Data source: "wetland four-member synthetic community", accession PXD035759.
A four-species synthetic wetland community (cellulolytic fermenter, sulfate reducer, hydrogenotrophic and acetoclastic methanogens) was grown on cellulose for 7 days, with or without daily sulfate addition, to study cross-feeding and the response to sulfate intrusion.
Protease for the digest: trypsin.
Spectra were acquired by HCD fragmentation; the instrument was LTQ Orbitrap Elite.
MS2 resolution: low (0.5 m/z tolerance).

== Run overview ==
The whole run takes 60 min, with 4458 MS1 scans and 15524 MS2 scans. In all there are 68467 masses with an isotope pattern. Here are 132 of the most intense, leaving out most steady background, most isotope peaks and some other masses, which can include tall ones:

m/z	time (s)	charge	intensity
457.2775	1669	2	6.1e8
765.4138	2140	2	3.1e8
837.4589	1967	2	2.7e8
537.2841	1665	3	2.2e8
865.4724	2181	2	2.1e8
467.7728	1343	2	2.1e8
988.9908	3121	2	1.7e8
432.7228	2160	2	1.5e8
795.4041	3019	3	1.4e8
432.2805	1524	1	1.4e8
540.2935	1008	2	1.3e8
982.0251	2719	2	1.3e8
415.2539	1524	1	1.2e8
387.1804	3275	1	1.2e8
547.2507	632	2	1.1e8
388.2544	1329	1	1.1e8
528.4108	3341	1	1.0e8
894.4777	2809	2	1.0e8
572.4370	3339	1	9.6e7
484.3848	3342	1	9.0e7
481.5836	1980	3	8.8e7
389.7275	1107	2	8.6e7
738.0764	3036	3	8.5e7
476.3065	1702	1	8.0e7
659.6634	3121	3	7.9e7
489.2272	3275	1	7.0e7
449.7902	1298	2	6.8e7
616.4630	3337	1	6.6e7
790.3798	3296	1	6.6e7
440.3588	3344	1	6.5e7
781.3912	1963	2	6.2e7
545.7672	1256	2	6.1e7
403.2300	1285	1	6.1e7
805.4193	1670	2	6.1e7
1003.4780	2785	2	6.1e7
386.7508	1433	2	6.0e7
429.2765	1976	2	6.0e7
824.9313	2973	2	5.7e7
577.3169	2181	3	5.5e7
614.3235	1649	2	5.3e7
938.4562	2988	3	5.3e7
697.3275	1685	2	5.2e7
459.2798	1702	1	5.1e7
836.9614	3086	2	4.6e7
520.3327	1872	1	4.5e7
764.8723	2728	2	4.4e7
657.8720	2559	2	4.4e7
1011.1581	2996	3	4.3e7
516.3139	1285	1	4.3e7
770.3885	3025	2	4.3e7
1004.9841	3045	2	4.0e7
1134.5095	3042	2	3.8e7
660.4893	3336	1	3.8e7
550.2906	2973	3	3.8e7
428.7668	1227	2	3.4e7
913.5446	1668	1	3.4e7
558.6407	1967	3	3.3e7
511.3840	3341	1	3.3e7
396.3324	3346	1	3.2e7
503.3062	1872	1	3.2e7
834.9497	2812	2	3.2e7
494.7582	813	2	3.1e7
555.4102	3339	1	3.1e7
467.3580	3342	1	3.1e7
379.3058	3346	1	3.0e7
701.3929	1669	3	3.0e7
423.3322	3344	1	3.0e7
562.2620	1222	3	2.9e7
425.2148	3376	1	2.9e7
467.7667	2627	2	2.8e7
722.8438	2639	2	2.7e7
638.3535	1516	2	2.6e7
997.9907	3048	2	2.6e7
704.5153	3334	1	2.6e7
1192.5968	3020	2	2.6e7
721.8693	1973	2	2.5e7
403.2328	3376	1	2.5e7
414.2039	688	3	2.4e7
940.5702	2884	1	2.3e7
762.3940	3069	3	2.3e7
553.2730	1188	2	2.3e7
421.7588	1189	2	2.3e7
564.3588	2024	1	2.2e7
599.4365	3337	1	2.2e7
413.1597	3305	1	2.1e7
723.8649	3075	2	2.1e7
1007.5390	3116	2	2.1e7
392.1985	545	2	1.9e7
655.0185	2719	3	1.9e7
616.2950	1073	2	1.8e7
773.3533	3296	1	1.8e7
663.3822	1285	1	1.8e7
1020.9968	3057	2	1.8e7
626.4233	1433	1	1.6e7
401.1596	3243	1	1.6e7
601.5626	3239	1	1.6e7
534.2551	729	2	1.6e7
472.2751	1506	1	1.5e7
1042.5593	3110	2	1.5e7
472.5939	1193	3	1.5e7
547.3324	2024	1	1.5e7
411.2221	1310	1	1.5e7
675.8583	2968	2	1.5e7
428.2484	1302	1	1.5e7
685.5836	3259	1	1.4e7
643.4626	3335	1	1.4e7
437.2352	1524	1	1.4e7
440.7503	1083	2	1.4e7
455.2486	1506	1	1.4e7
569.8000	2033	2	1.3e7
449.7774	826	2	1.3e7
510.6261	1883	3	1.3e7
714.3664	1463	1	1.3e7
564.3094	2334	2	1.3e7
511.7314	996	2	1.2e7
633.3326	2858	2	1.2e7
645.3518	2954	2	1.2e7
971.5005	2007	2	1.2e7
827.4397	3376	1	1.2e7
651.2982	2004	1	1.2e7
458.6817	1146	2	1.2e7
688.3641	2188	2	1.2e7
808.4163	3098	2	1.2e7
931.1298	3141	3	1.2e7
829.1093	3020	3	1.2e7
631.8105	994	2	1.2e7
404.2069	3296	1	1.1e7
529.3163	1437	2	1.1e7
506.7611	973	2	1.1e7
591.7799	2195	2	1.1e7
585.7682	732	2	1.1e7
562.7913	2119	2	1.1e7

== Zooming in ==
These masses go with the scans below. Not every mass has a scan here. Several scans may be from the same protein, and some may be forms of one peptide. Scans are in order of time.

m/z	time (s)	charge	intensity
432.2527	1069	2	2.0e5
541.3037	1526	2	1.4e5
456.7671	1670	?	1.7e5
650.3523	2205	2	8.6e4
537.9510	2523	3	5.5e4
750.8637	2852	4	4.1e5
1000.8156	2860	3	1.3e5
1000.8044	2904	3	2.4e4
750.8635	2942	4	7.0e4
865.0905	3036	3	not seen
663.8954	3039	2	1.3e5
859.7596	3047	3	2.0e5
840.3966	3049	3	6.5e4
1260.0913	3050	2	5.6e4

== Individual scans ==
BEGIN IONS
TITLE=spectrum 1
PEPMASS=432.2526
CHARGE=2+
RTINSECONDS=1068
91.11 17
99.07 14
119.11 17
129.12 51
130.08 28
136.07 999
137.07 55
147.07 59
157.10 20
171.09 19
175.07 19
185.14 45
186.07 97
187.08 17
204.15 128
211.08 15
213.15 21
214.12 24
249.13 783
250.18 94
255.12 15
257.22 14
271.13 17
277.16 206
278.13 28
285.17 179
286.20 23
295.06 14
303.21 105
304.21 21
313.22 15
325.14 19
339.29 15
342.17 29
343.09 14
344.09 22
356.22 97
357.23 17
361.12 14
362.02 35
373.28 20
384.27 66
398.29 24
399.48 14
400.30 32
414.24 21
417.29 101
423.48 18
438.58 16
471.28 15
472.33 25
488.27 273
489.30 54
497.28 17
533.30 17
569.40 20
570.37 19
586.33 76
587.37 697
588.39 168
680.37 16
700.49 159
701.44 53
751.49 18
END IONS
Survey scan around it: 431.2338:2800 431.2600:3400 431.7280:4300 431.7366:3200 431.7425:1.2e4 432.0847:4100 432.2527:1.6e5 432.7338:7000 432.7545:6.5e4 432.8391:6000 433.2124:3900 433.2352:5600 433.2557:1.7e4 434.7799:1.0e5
Hits:
1. YLVANVGK	0.99
Explained peaks:
| m/z | ion |
|---|---|
| 129.12 | y1-H2O+ |
| 147.07 | y1+ |
| 186.07 | y2-H2O+ |
| 204.15 | y2+ |
| 249.13 | a2+ |
| 277.16 | b2+ |
| 285.17 | y3-H2O+ |
| 303.21 | y3+ |
| 400.30 | y4-NH3+ |
| 417.29 | y4+ |
| 488.27 | y5+ |
| 489.30 | y5+ isotope |
| 569.40 | y6-H2O+ |
| 587.37 | y6+ |
| 588.39 | y6+ isotope |
| 700.49 | y7+ |
| 701.44 | y7+ isotope |

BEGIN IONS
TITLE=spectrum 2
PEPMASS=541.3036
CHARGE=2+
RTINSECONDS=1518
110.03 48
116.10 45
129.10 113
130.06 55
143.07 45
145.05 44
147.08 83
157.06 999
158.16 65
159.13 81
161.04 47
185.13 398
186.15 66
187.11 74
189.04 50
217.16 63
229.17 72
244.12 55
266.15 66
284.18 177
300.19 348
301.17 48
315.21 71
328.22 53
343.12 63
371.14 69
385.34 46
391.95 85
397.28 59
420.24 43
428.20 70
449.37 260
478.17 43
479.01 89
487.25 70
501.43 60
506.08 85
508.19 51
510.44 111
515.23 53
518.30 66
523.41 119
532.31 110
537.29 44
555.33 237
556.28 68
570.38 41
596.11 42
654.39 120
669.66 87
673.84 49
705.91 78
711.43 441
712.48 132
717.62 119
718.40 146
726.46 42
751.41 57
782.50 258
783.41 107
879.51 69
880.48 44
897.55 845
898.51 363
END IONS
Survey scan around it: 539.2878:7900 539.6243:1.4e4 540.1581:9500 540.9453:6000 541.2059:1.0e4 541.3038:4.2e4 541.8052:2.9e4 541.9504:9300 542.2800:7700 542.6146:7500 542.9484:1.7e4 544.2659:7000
Hits:
1. AIDAGVSALHK	0.99
Explained peaks:
| m/z | ion |
|---|---|
| 110.03 | H immonium |
| 129.10 | y1-H2O+ |
| 147.08 | y1+ |
| 157.06 | a2+ |
| 185.13 | b2+ |
| 266.15 | y2-H2O+ |
| 284.18 | y2+ |
| 300.19 | b3+ |
| 343.12 | a4+ |
| 371.14 | b4+ |
| 391.95 | y8++ |
| 397.28 | y3+ |
| 428.20 | b5+ |
| 449.37 | y9++ |
| 506.08 | y10++ |
| 532.31 | parent-H2O++ |
| 537.29 | y5-H2O+ |
| 555.33 | y5+ |
| 556.28 | y5+ isotope |
| 654.39 | y6+ |
| 711.43 | y7+ |
| 712.48 | y7+ isotope |
| 782.50 | y8+ |
| 783.41 | y8+ isotope |
| 879.51 | y9-H2O+ |
| 897.55 | y9+ |
| 898.51 | y9+ isotope |

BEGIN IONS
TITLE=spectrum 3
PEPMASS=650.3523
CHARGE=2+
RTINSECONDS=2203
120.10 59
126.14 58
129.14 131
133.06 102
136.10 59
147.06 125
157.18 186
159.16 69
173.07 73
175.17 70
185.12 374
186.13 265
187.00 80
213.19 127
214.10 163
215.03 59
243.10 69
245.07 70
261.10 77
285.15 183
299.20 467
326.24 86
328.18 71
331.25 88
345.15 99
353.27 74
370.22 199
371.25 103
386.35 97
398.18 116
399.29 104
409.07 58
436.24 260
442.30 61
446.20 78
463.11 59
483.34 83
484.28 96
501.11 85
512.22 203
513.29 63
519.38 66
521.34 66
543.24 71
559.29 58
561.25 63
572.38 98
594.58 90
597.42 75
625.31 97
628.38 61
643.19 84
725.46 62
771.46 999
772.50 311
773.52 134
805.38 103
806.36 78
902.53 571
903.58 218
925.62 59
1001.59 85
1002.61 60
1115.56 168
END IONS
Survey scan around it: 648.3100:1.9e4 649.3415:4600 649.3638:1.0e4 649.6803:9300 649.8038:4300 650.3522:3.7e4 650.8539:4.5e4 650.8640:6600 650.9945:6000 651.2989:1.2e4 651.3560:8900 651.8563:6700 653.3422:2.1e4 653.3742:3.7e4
Hits:
1. LANVMPIDDAIK	0.99
Explained peaks:
| m/z | ion |
|---|---|
| 129.14 | y1-H2O+ |
| 147.06 | y1+ |
| 157.18 | a2+ |
| 185.12 | b2+ |
| 243.10 | y2-NH3+ |
| 299.20 | b3+ |
| 331.25 | y3+ |
| 370.22 | a4+ |
| 386.35 | y7++ |
| 398.18 | b4+ |
| 446.20 | y4+ |
| 512.22 | b5-NH3+ |
| 513.29 | b5-NH3+ isotope |
| 543.24 | y5-H2O+ |
| 561.25 | y5+ |
| 771.46 | y7+ |
| 772.50 | y7+ isotope |
| 902.53 | y8+ |
| 903.58 | y8+ isotope |
| 1001.59 | y9+ |
| 1002.61 | y9+ isotope |
| 1115.56 | y10+ |

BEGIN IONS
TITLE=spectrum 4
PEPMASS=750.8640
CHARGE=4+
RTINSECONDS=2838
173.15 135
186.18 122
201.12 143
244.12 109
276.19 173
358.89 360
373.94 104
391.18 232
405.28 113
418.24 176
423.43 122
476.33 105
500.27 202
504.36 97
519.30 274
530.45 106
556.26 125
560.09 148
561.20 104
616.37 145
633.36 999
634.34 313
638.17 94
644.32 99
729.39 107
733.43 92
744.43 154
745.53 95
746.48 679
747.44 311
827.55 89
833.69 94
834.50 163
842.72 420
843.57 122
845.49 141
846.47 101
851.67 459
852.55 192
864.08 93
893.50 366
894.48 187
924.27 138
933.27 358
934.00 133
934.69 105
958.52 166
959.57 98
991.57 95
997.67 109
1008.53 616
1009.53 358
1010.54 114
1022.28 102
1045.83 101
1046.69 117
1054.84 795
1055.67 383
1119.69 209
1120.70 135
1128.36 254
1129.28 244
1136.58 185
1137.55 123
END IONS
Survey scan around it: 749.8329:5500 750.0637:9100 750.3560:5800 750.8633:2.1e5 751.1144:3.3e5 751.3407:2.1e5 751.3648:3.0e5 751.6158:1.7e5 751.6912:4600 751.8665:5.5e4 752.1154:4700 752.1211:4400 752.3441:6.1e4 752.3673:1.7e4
Hits:
1. AEGKNPFTLTSKPGDGTYQDFLNNETR	0.99
Explained peaks:
| m/z | ion |
|---|---|
| 173.15 | a2+ |
| 201.12 | b2+ |
| 276.19 | y2+ |
| 405.28 | y3+ |
| 423.43 | b8++ |
| 500.27 | b5+ |
| 519.30 | y4+ |
| 530.45 | b10++ |
| 633.36 | y5+ |
| 634.34 | y5+ isotope |
| 638.17 | b12++ |
| 729.39 | y6-NH3+ or y12++ |
| 744.43 | b7+ |
| 745.53 | b7+ isotope |
| 845.49 | b8+ |
| 851.67 | b17++ |
| 864.08 | y15++ |
| 893.50 | y7+ |
| 894.48 | y7+ isotope |
| 933.27 | b18++ |
| 958.52 | b9+ |
| 959.57 | b9+ isotope |
| 1008.53 | y8+ |
| 1009.53 | y8+ isotope |
| 1022.28 | y18++ |
| 1054.84 | b20++ |
| 1128.36 | b21++ |
| 1136.58 | y9+ |
| 1137.55 | y9+ isotope |

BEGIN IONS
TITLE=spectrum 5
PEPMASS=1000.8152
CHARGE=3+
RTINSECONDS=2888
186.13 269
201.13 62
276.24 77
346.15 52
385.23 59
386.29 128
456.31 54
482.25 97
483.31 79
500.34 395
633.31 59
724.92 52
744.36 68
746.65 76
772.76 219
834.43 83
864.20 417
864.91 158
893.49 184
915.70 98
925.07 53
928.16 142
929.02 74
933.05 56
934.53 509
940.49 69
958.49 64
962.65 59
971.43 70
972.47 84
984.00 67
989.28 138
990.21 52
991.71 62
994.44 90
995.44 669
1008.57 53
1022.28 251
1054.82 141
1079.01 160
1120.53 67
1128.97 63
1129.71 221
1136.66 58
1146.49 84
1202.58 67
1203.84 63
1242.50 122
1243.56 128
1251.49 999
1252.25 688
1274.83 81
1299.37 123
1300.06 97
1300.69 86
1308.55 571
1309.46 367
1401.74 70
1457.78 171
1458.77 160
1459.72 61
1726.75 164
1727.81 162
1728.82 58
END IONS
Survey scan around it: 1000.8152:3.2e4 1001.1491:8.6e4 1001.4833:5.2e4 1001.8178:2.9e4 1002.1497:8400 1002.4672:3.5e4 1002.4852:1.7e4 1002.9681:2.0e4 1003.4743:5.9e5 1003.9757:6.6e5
The same neutral mass as scan 4, in a different charge state. Recurring here: that scan's b20++, y2+, y5+, y7+, y8+, y9+, y15++ and y18++.
Hits:
1. AEGKNPFTLTSKPGDGTYQDFLNNETR	0.99
Explained peaks:
| m/z | ion |
|---|---|
| 201.13 | b2+ |
| 276.24 | y2+ |
| 386.29 | b4+ |
| 482.25 | b5-H2O+ |
| 500.34 | b5+ |
| 633.31 | y5+ |
| 744.36 | b7+ |
| 772.76 | b15++ |
| 834.43 | y22+++ |
| 864.20 | y15++ |
| 893.49 | y7+ |
| 928.16 | y16++ |
| 933.05 | b18++ |
| 934.53 | y25+++ |
| 940.49 | b9-H2O+ |
| 958.49 | b9+ |
| 962.65 | y17-H2O++ |
| 1008.57 | y8+ |
| 1022.28 | y18++ |
| 1054.82 | b20++ |
| 1079.01 | y19++ |
| 1128.97 | y20++ |
| 1136.66 | y9+ |
| 1146.49 | b11+ |
| 1202.58 | y21++ |
| 1242.50 | y22-H2O++ or y22-NH3++ |
| 1251.49 | y22++ |
| 1274.83 | b12+ |
| 1308.55 | y23++ |
| 1457.78 | y12+ |
| 1458.77 | y12+ isotope |
| 1726.75 | y15+ |
| 1727.81 | y15+ isotope |

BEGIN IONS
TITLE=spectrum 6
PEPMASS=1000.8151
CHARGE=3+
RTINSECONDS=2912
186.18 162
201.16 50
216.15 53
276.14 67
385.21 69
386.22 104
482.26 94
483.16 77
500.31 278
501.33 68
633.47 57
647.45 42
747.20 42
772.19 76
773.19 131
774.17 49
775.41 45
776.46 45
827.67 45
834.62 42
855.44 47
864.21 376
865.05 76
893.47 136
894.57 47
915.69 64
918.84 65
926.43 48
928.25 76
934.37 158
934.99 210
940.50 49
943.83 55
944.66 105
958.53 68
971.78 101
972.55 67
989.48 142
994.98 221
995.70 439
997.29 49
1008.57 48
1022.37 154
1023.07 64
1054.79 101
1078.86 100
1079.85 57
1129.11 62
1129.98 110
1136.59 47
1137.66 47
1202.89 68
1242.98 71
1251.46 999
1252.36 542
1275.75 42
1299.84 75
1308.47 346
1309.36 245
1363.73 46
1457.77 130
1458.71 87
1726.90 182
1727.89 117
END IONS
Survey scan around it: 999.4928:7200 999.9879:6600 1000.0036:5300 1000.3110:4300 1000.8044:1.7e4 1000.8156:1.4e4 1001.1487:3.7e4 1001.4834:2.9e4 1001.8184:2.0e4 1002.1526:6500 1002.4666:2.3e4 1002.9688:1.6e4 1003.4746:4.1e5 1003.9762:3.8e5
Same precursor as scan 5 and at about the same time. Shared peaks include scan 5's y15++, y18++, y19++, y20++, y21++, y22++, y23++ and y25+++.
Hits:
1. AEGKNPFTLTSKPGDGTYQDFLNNETR	0.99
Explained peaks:
| m/z | ion |
|---|---|
| 201.16 | b2+ |
| 276.14 | y2+ |
| 386.22 | b4+ |
| 482.26 | b5-H2O+ |
| 500.31 | b5+ |
| 633.47 | y5+ |
| 864.21 | y15++ |
| 893.47 | y7+ |
| 894.57 | y7+ isotope |
| 934.37 | y25+++ |
| 940.50 | b9-H2O+ |
| 958.53 | b9+ |
| 971.78 | y17++ |
| 994.98 | parent-H2O+++ |
| 997.29 | b19++ |
| 1008.57 | y8+ |
| 1022.37 | y18++ |
| 1054.79 | b20++ |
| 1078.86 | y19++ |
| 1129.11 | y20++ |
| 1136.59 | y9+ |
| 1202.89 | y21++ |
| 1251.46 | y22++ |
| 1308.47 | y23++ |
| 1457.77 | y12+ |
| 1458.71 | y12+ isotope |
| 1726.90 | y15+ |
| 1727.89 | y15+ isotope |

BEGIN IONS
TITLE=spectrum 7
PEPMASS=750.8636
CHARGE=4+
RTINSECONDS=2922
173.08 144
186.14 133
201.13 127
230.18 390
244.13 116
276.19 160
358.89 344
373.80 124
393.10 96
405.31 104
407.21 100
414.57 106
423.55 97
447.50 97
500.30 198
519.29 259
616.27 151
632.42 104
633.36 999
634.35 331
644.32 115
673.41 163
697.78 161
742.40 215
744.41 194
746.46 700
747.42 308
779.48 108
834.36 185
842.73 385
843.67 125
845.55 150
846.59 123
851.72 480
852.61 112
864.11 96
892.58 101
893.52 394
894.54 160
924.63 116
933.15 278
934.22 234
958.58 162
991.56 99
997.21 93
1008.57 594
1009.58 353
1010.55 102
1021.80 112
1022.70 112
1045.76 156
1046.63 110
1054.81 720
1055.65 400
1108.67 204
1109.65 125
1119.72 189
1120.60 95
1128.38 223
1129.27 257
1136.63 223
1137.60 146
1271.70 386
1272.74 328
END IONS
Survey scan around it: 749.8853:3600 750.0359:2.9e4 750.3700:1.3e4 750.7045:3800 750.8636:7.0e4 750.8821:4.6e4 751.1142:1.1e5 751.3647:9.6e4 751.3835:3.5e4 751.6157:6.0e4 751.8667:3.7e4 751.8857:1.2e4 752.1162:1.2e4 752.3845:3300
The same neutral mass as scan 5, in a different charge state. The peaks in common include that scan's b20++, y2+, y5+, y7+, y8+, y9+, y15++ and y20++.
Hits:
1. AEGKNPFTLTSKPGDGTYQDFLNNETR	0.99
Explained peaks:
| m/z | ion |
|---|---|
| 173.08 | a2+ |
| 201.13 | b2+ |
| 230.18 | a3+ |
| 276.19 | y2+ |
| 373.80 | y6++ |
| 405.31 | y3+ |
| 423.55 | b8++ |
| 447.50 | y7++ |
| 500.30 | b5+ |
| 519.29 | y4+ |
| 633.36 | y5+ |
| 634.35 | y5+ isotope |
| 744.41 | b7+ |
| 746.46 | y6+ |
| 747.42 | y6+ isotope |
| 845.55 | b8+ |
| 851.72 | b17++ |
| 864.11 | y15++ |
| 893.52 | y7+ |
| 894.54 | y7+ isotope |
| 933.15 | b18++ |
| 958.58 | b9+ |
| 991.56 | y8-NH3+ |
| 997.21 | b19++ |
| 1008.57 | y8+ |
| 1009.58 | y8+ isotope |
| 1045.76 | b20-H2O++ |
| 1054.81 | b20++ |
| 1128.38 | b21++ |
| 1129.27 | y20++ |
| 1136.63 | y9+ |
| 1137.60 | y9+ isotope |

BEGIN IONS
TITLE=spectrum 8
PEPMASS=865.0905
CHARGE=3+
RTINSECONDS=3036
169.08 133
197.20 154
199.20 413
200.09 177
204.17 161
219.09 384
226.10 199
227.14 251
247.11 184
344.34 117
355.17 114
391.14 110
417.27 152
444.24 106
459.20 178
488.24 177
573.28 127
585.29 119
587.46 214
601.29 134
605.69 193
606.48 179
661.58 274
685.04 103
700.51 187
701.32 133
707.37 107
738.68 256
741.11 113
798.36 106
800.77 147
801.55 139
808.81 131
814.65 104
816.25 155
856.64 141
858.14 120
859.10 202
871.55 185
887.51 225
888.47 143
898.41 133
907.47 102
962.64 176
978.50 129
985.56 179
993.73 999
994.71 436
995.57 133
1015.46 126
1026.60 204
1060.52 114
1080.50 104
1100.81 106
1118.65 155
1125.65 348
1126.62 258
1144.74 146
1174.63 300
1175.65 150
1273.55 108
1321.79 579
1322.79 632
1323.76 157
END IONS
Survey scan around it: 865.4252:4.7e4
Against scan 1, the neutral mass is about 1729.76 Da heavier. The peaks in common include scan 1's y2+, y4+, y5+, y6+ and y7+.
Hits:
1. M(+15.99)VPQESQAQEQPVFDYLVANVGK	0.99
Explained peaks:
| m/z | ion |
|---|---|
| 204.17 | y2+ |
| 219.09 | a2+ |
| 247.11 | b2+ |
| 344.34 | b3+ |
| 417.27 | y4+ |
| 488.24 | y5+ |
| 587.46 | y6+ |
| 601.29 | b5+ |
| 661.58 | y12++ |
| 700.51 | y7+ |
| 798.36 | b7-H2O+ |
| 887.51 | b8+ |
| 888.47 | b8+ isotope |
| 978.50 | y9+ |
| 1015.46 | b9+ |
| 1125.65 | y10+ |
| 1126.62 | y10+ isotope |
| 1321.79 | y12+ |

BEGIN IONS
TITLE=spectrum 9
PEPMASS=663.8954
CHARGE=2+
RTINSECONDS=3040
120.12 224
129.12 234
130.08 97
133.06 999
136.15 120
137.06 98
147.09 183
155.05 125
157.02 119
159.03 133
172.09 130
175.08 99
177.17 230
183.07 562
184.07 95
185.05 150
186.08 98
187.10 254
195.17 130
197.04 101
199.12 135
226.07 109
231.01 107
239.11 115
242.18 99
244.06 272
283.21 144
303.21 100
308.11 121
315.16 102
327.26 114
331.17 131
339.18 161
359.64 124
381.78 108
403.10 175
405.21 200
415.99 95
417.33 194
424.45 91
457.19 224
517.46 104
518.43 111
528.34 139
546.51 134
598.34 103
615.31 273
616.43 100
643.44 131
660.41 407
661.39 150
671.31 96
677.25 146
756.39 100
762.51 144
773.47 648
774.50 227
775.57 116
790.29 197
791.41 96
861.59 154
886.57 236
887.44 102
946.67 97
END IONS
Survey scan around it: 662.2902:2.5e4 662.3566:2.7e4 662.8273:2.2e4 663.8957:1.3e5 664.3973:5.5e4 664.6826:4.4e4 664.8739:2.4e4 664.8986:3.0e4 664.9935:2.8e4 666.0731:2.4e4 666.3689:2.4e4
Hits: no peptide assigned

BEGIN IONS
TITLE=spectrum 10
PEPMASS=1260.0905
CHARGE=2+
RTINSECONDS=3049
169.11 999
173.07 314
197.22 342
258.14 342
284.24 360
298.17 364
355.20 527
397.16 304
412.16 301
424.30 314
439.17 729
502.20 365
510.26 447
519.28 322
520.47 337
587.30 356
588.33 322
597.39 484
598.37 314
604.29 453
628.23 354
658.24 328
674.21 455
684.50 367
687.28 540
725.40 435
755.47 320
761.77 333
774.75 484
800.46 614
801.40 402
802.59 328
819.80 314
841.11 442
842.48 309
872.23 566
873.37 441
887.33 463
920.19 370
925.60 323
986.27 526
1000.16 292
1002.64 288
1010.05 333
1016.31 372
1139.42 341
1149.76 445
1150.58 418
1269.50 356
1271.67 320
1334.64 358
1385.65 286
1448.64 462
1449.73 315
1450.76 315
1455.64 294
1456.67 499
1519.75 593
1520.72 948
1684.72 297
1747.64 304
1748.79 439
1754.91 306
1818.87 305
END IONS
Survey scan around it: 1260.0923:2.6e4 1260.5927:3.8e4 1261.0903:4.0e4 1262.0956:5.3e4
Hits:
1. SLPVSAFANIADGQFEM(+15.99)GASAYEK	0.90
Explained peaks:
| m/z | ion |
|---|---|
| 173.07 | a2+ |
| 298.17 | b3+ |
| 397.16 | b4+ |
| 439.17 | y3+ |
| 510.26 | y4+ |
| 597.39 | y5+ |
| 725.40 | y7+ |
| 755.47 | b8-H2O+ |
| 872.23 | y8+ |
| 887.33 | b9+ |
| 1448.64 | y13+ |
| 1449.73 | y13+ isotope |
| 1519.75 | y14+ |

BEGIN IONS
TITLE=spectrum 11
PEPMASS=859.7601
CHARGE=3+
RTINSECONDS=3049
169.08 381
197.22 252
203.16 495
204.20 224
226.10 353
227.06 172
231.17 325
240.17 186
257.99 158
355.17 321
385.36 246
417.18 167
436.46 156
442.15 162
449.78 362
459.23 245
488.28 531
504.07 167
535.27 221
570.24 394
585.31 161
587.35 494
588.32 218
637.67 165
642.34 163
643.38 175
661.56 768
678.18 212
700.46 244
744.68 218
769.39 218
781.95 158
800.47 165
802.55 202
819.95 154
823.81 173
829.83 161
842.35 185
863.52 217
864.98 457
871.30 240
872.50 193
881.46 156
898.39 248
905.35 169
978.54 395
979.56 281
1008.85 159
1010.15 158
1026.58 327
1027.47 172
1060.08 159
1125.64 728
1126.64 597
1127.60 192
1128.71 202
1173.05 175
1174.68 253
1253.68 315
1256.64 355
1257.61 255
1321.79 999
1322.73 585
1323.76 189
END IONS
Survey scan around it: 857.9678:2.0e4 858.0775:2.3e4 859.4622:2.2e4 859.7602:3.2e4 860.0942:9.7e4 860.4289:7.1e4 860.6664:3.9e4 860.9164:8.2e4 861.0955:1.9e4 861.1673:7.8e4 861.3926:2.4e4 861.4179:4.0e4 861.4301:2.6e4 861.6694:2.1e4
Against scan 8, this peptide measures about 15.99 Da lighter. Shared peaks include scan 8's y4+, y5+, y6+, y7+, y9+, y10+, y12+ and y12++. Shifted by that mass: that scan's b2+ to 231.17, b5+ to 585.31, b8+ to 871.30.
Hits:
1. MVPQESQAQEQPVFDYLVANVGK	0.99
Explained peaks:
| m/z | ion |
|---|---|
| 203.16 | a2+ |
| 204.20 | y2+ |
| 231.17 | b2+ |
| 417.18 | y4+ |
| 488.28 | y5+ |
| 585.31 | b5+ |
| 587.35 | y6+ |
| 588.32 | y6+ isotope |
| 661.56 | y12++ |
| 700.46 | y7+ |
| 800.47 | b7+ or b14++ |
| 863.52 | y8+ |
| 871.30 | b8+ |
| 978.54 | y9+ |
| 979.56 | y9+ isotope |
| 1125.64 | y10+ |
| 1126.64 | y10+ isotope |
| 1256.64 | b11+ |
| 1257.61 | b11+ isotope |
| 1321.79 | y12+ |
| 1322.73 | y12+ isotope |

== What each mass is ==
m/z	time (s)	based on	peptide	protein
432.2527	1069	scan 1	YLVANVGK	Pyruvate:ferredoxin oxidoreductase (B8I3S7)
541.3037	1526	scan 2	AIDAGVSALHK	Pyruvate:ferredoxin oxidoreductase (B8I3S7)
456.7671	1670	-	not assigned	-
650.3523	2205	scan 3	LANVMPIDDAIK	Pyruvate:ferredoxin oxidoreductase (B8I3S7)
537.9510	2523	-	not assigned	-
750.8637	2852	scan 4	AEGKNPFTLTSKPGDGTYQDFLNNETR	Pyruvate:ferredoxin oxidoreductase (B8I3S7)
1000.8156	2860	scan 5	AEGKNPFTLTSKPGDGTYQDFLNNETR	Pyruvate:ferredoxin oxidoreductase (B8I3S7)
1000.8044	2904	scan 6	AEGKNPFTLTSKPGDGTYQDFLNNETR	Pyruvate:ferredoxin oxidoreductase (B8I3S7)
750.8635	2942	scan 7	AEGKNPFTLTSKPGDGTYQDFLNNETR	Pyruvate:ferredoxin oxidoreductase (B8I3S7)
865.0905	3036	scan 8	M(+15.99)VPQESQAQEQPVFDYLVANVGK	Pyruvate:ferredoxin oxidoreductase (B8I3S7)
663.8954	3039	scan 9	not assigned	-
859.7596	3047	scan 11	MVPQESQAQEQPVFDYLVANVGK	Pyruvate:ferredoxin oxidoreductase (B8I3S7)
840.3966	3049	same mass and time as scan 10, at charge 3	SLPVSAFANIADGQFEM(+15.99)GASAYEK	Pyruvate:ferredoxin oxidoreductase (B8I3S7)
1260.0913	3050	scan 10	SLPVSAFANIADGQFEM(+15.99)GASAYEK	Pyruvate:ferredoxin oxidoreductase (B8I3S7)

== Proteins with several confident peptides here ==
- Scans 1, 2, 3, 4, 5, 6, 7, 8, 10 and 11: 6 peptides of Pyruvate:ferredoxin oxidoreductase (Ccel_0016, B8I3S7). These scans cover residues 571-582, 606-616, 659-682, 771-793 and 1119-1145 of its 1183 residues.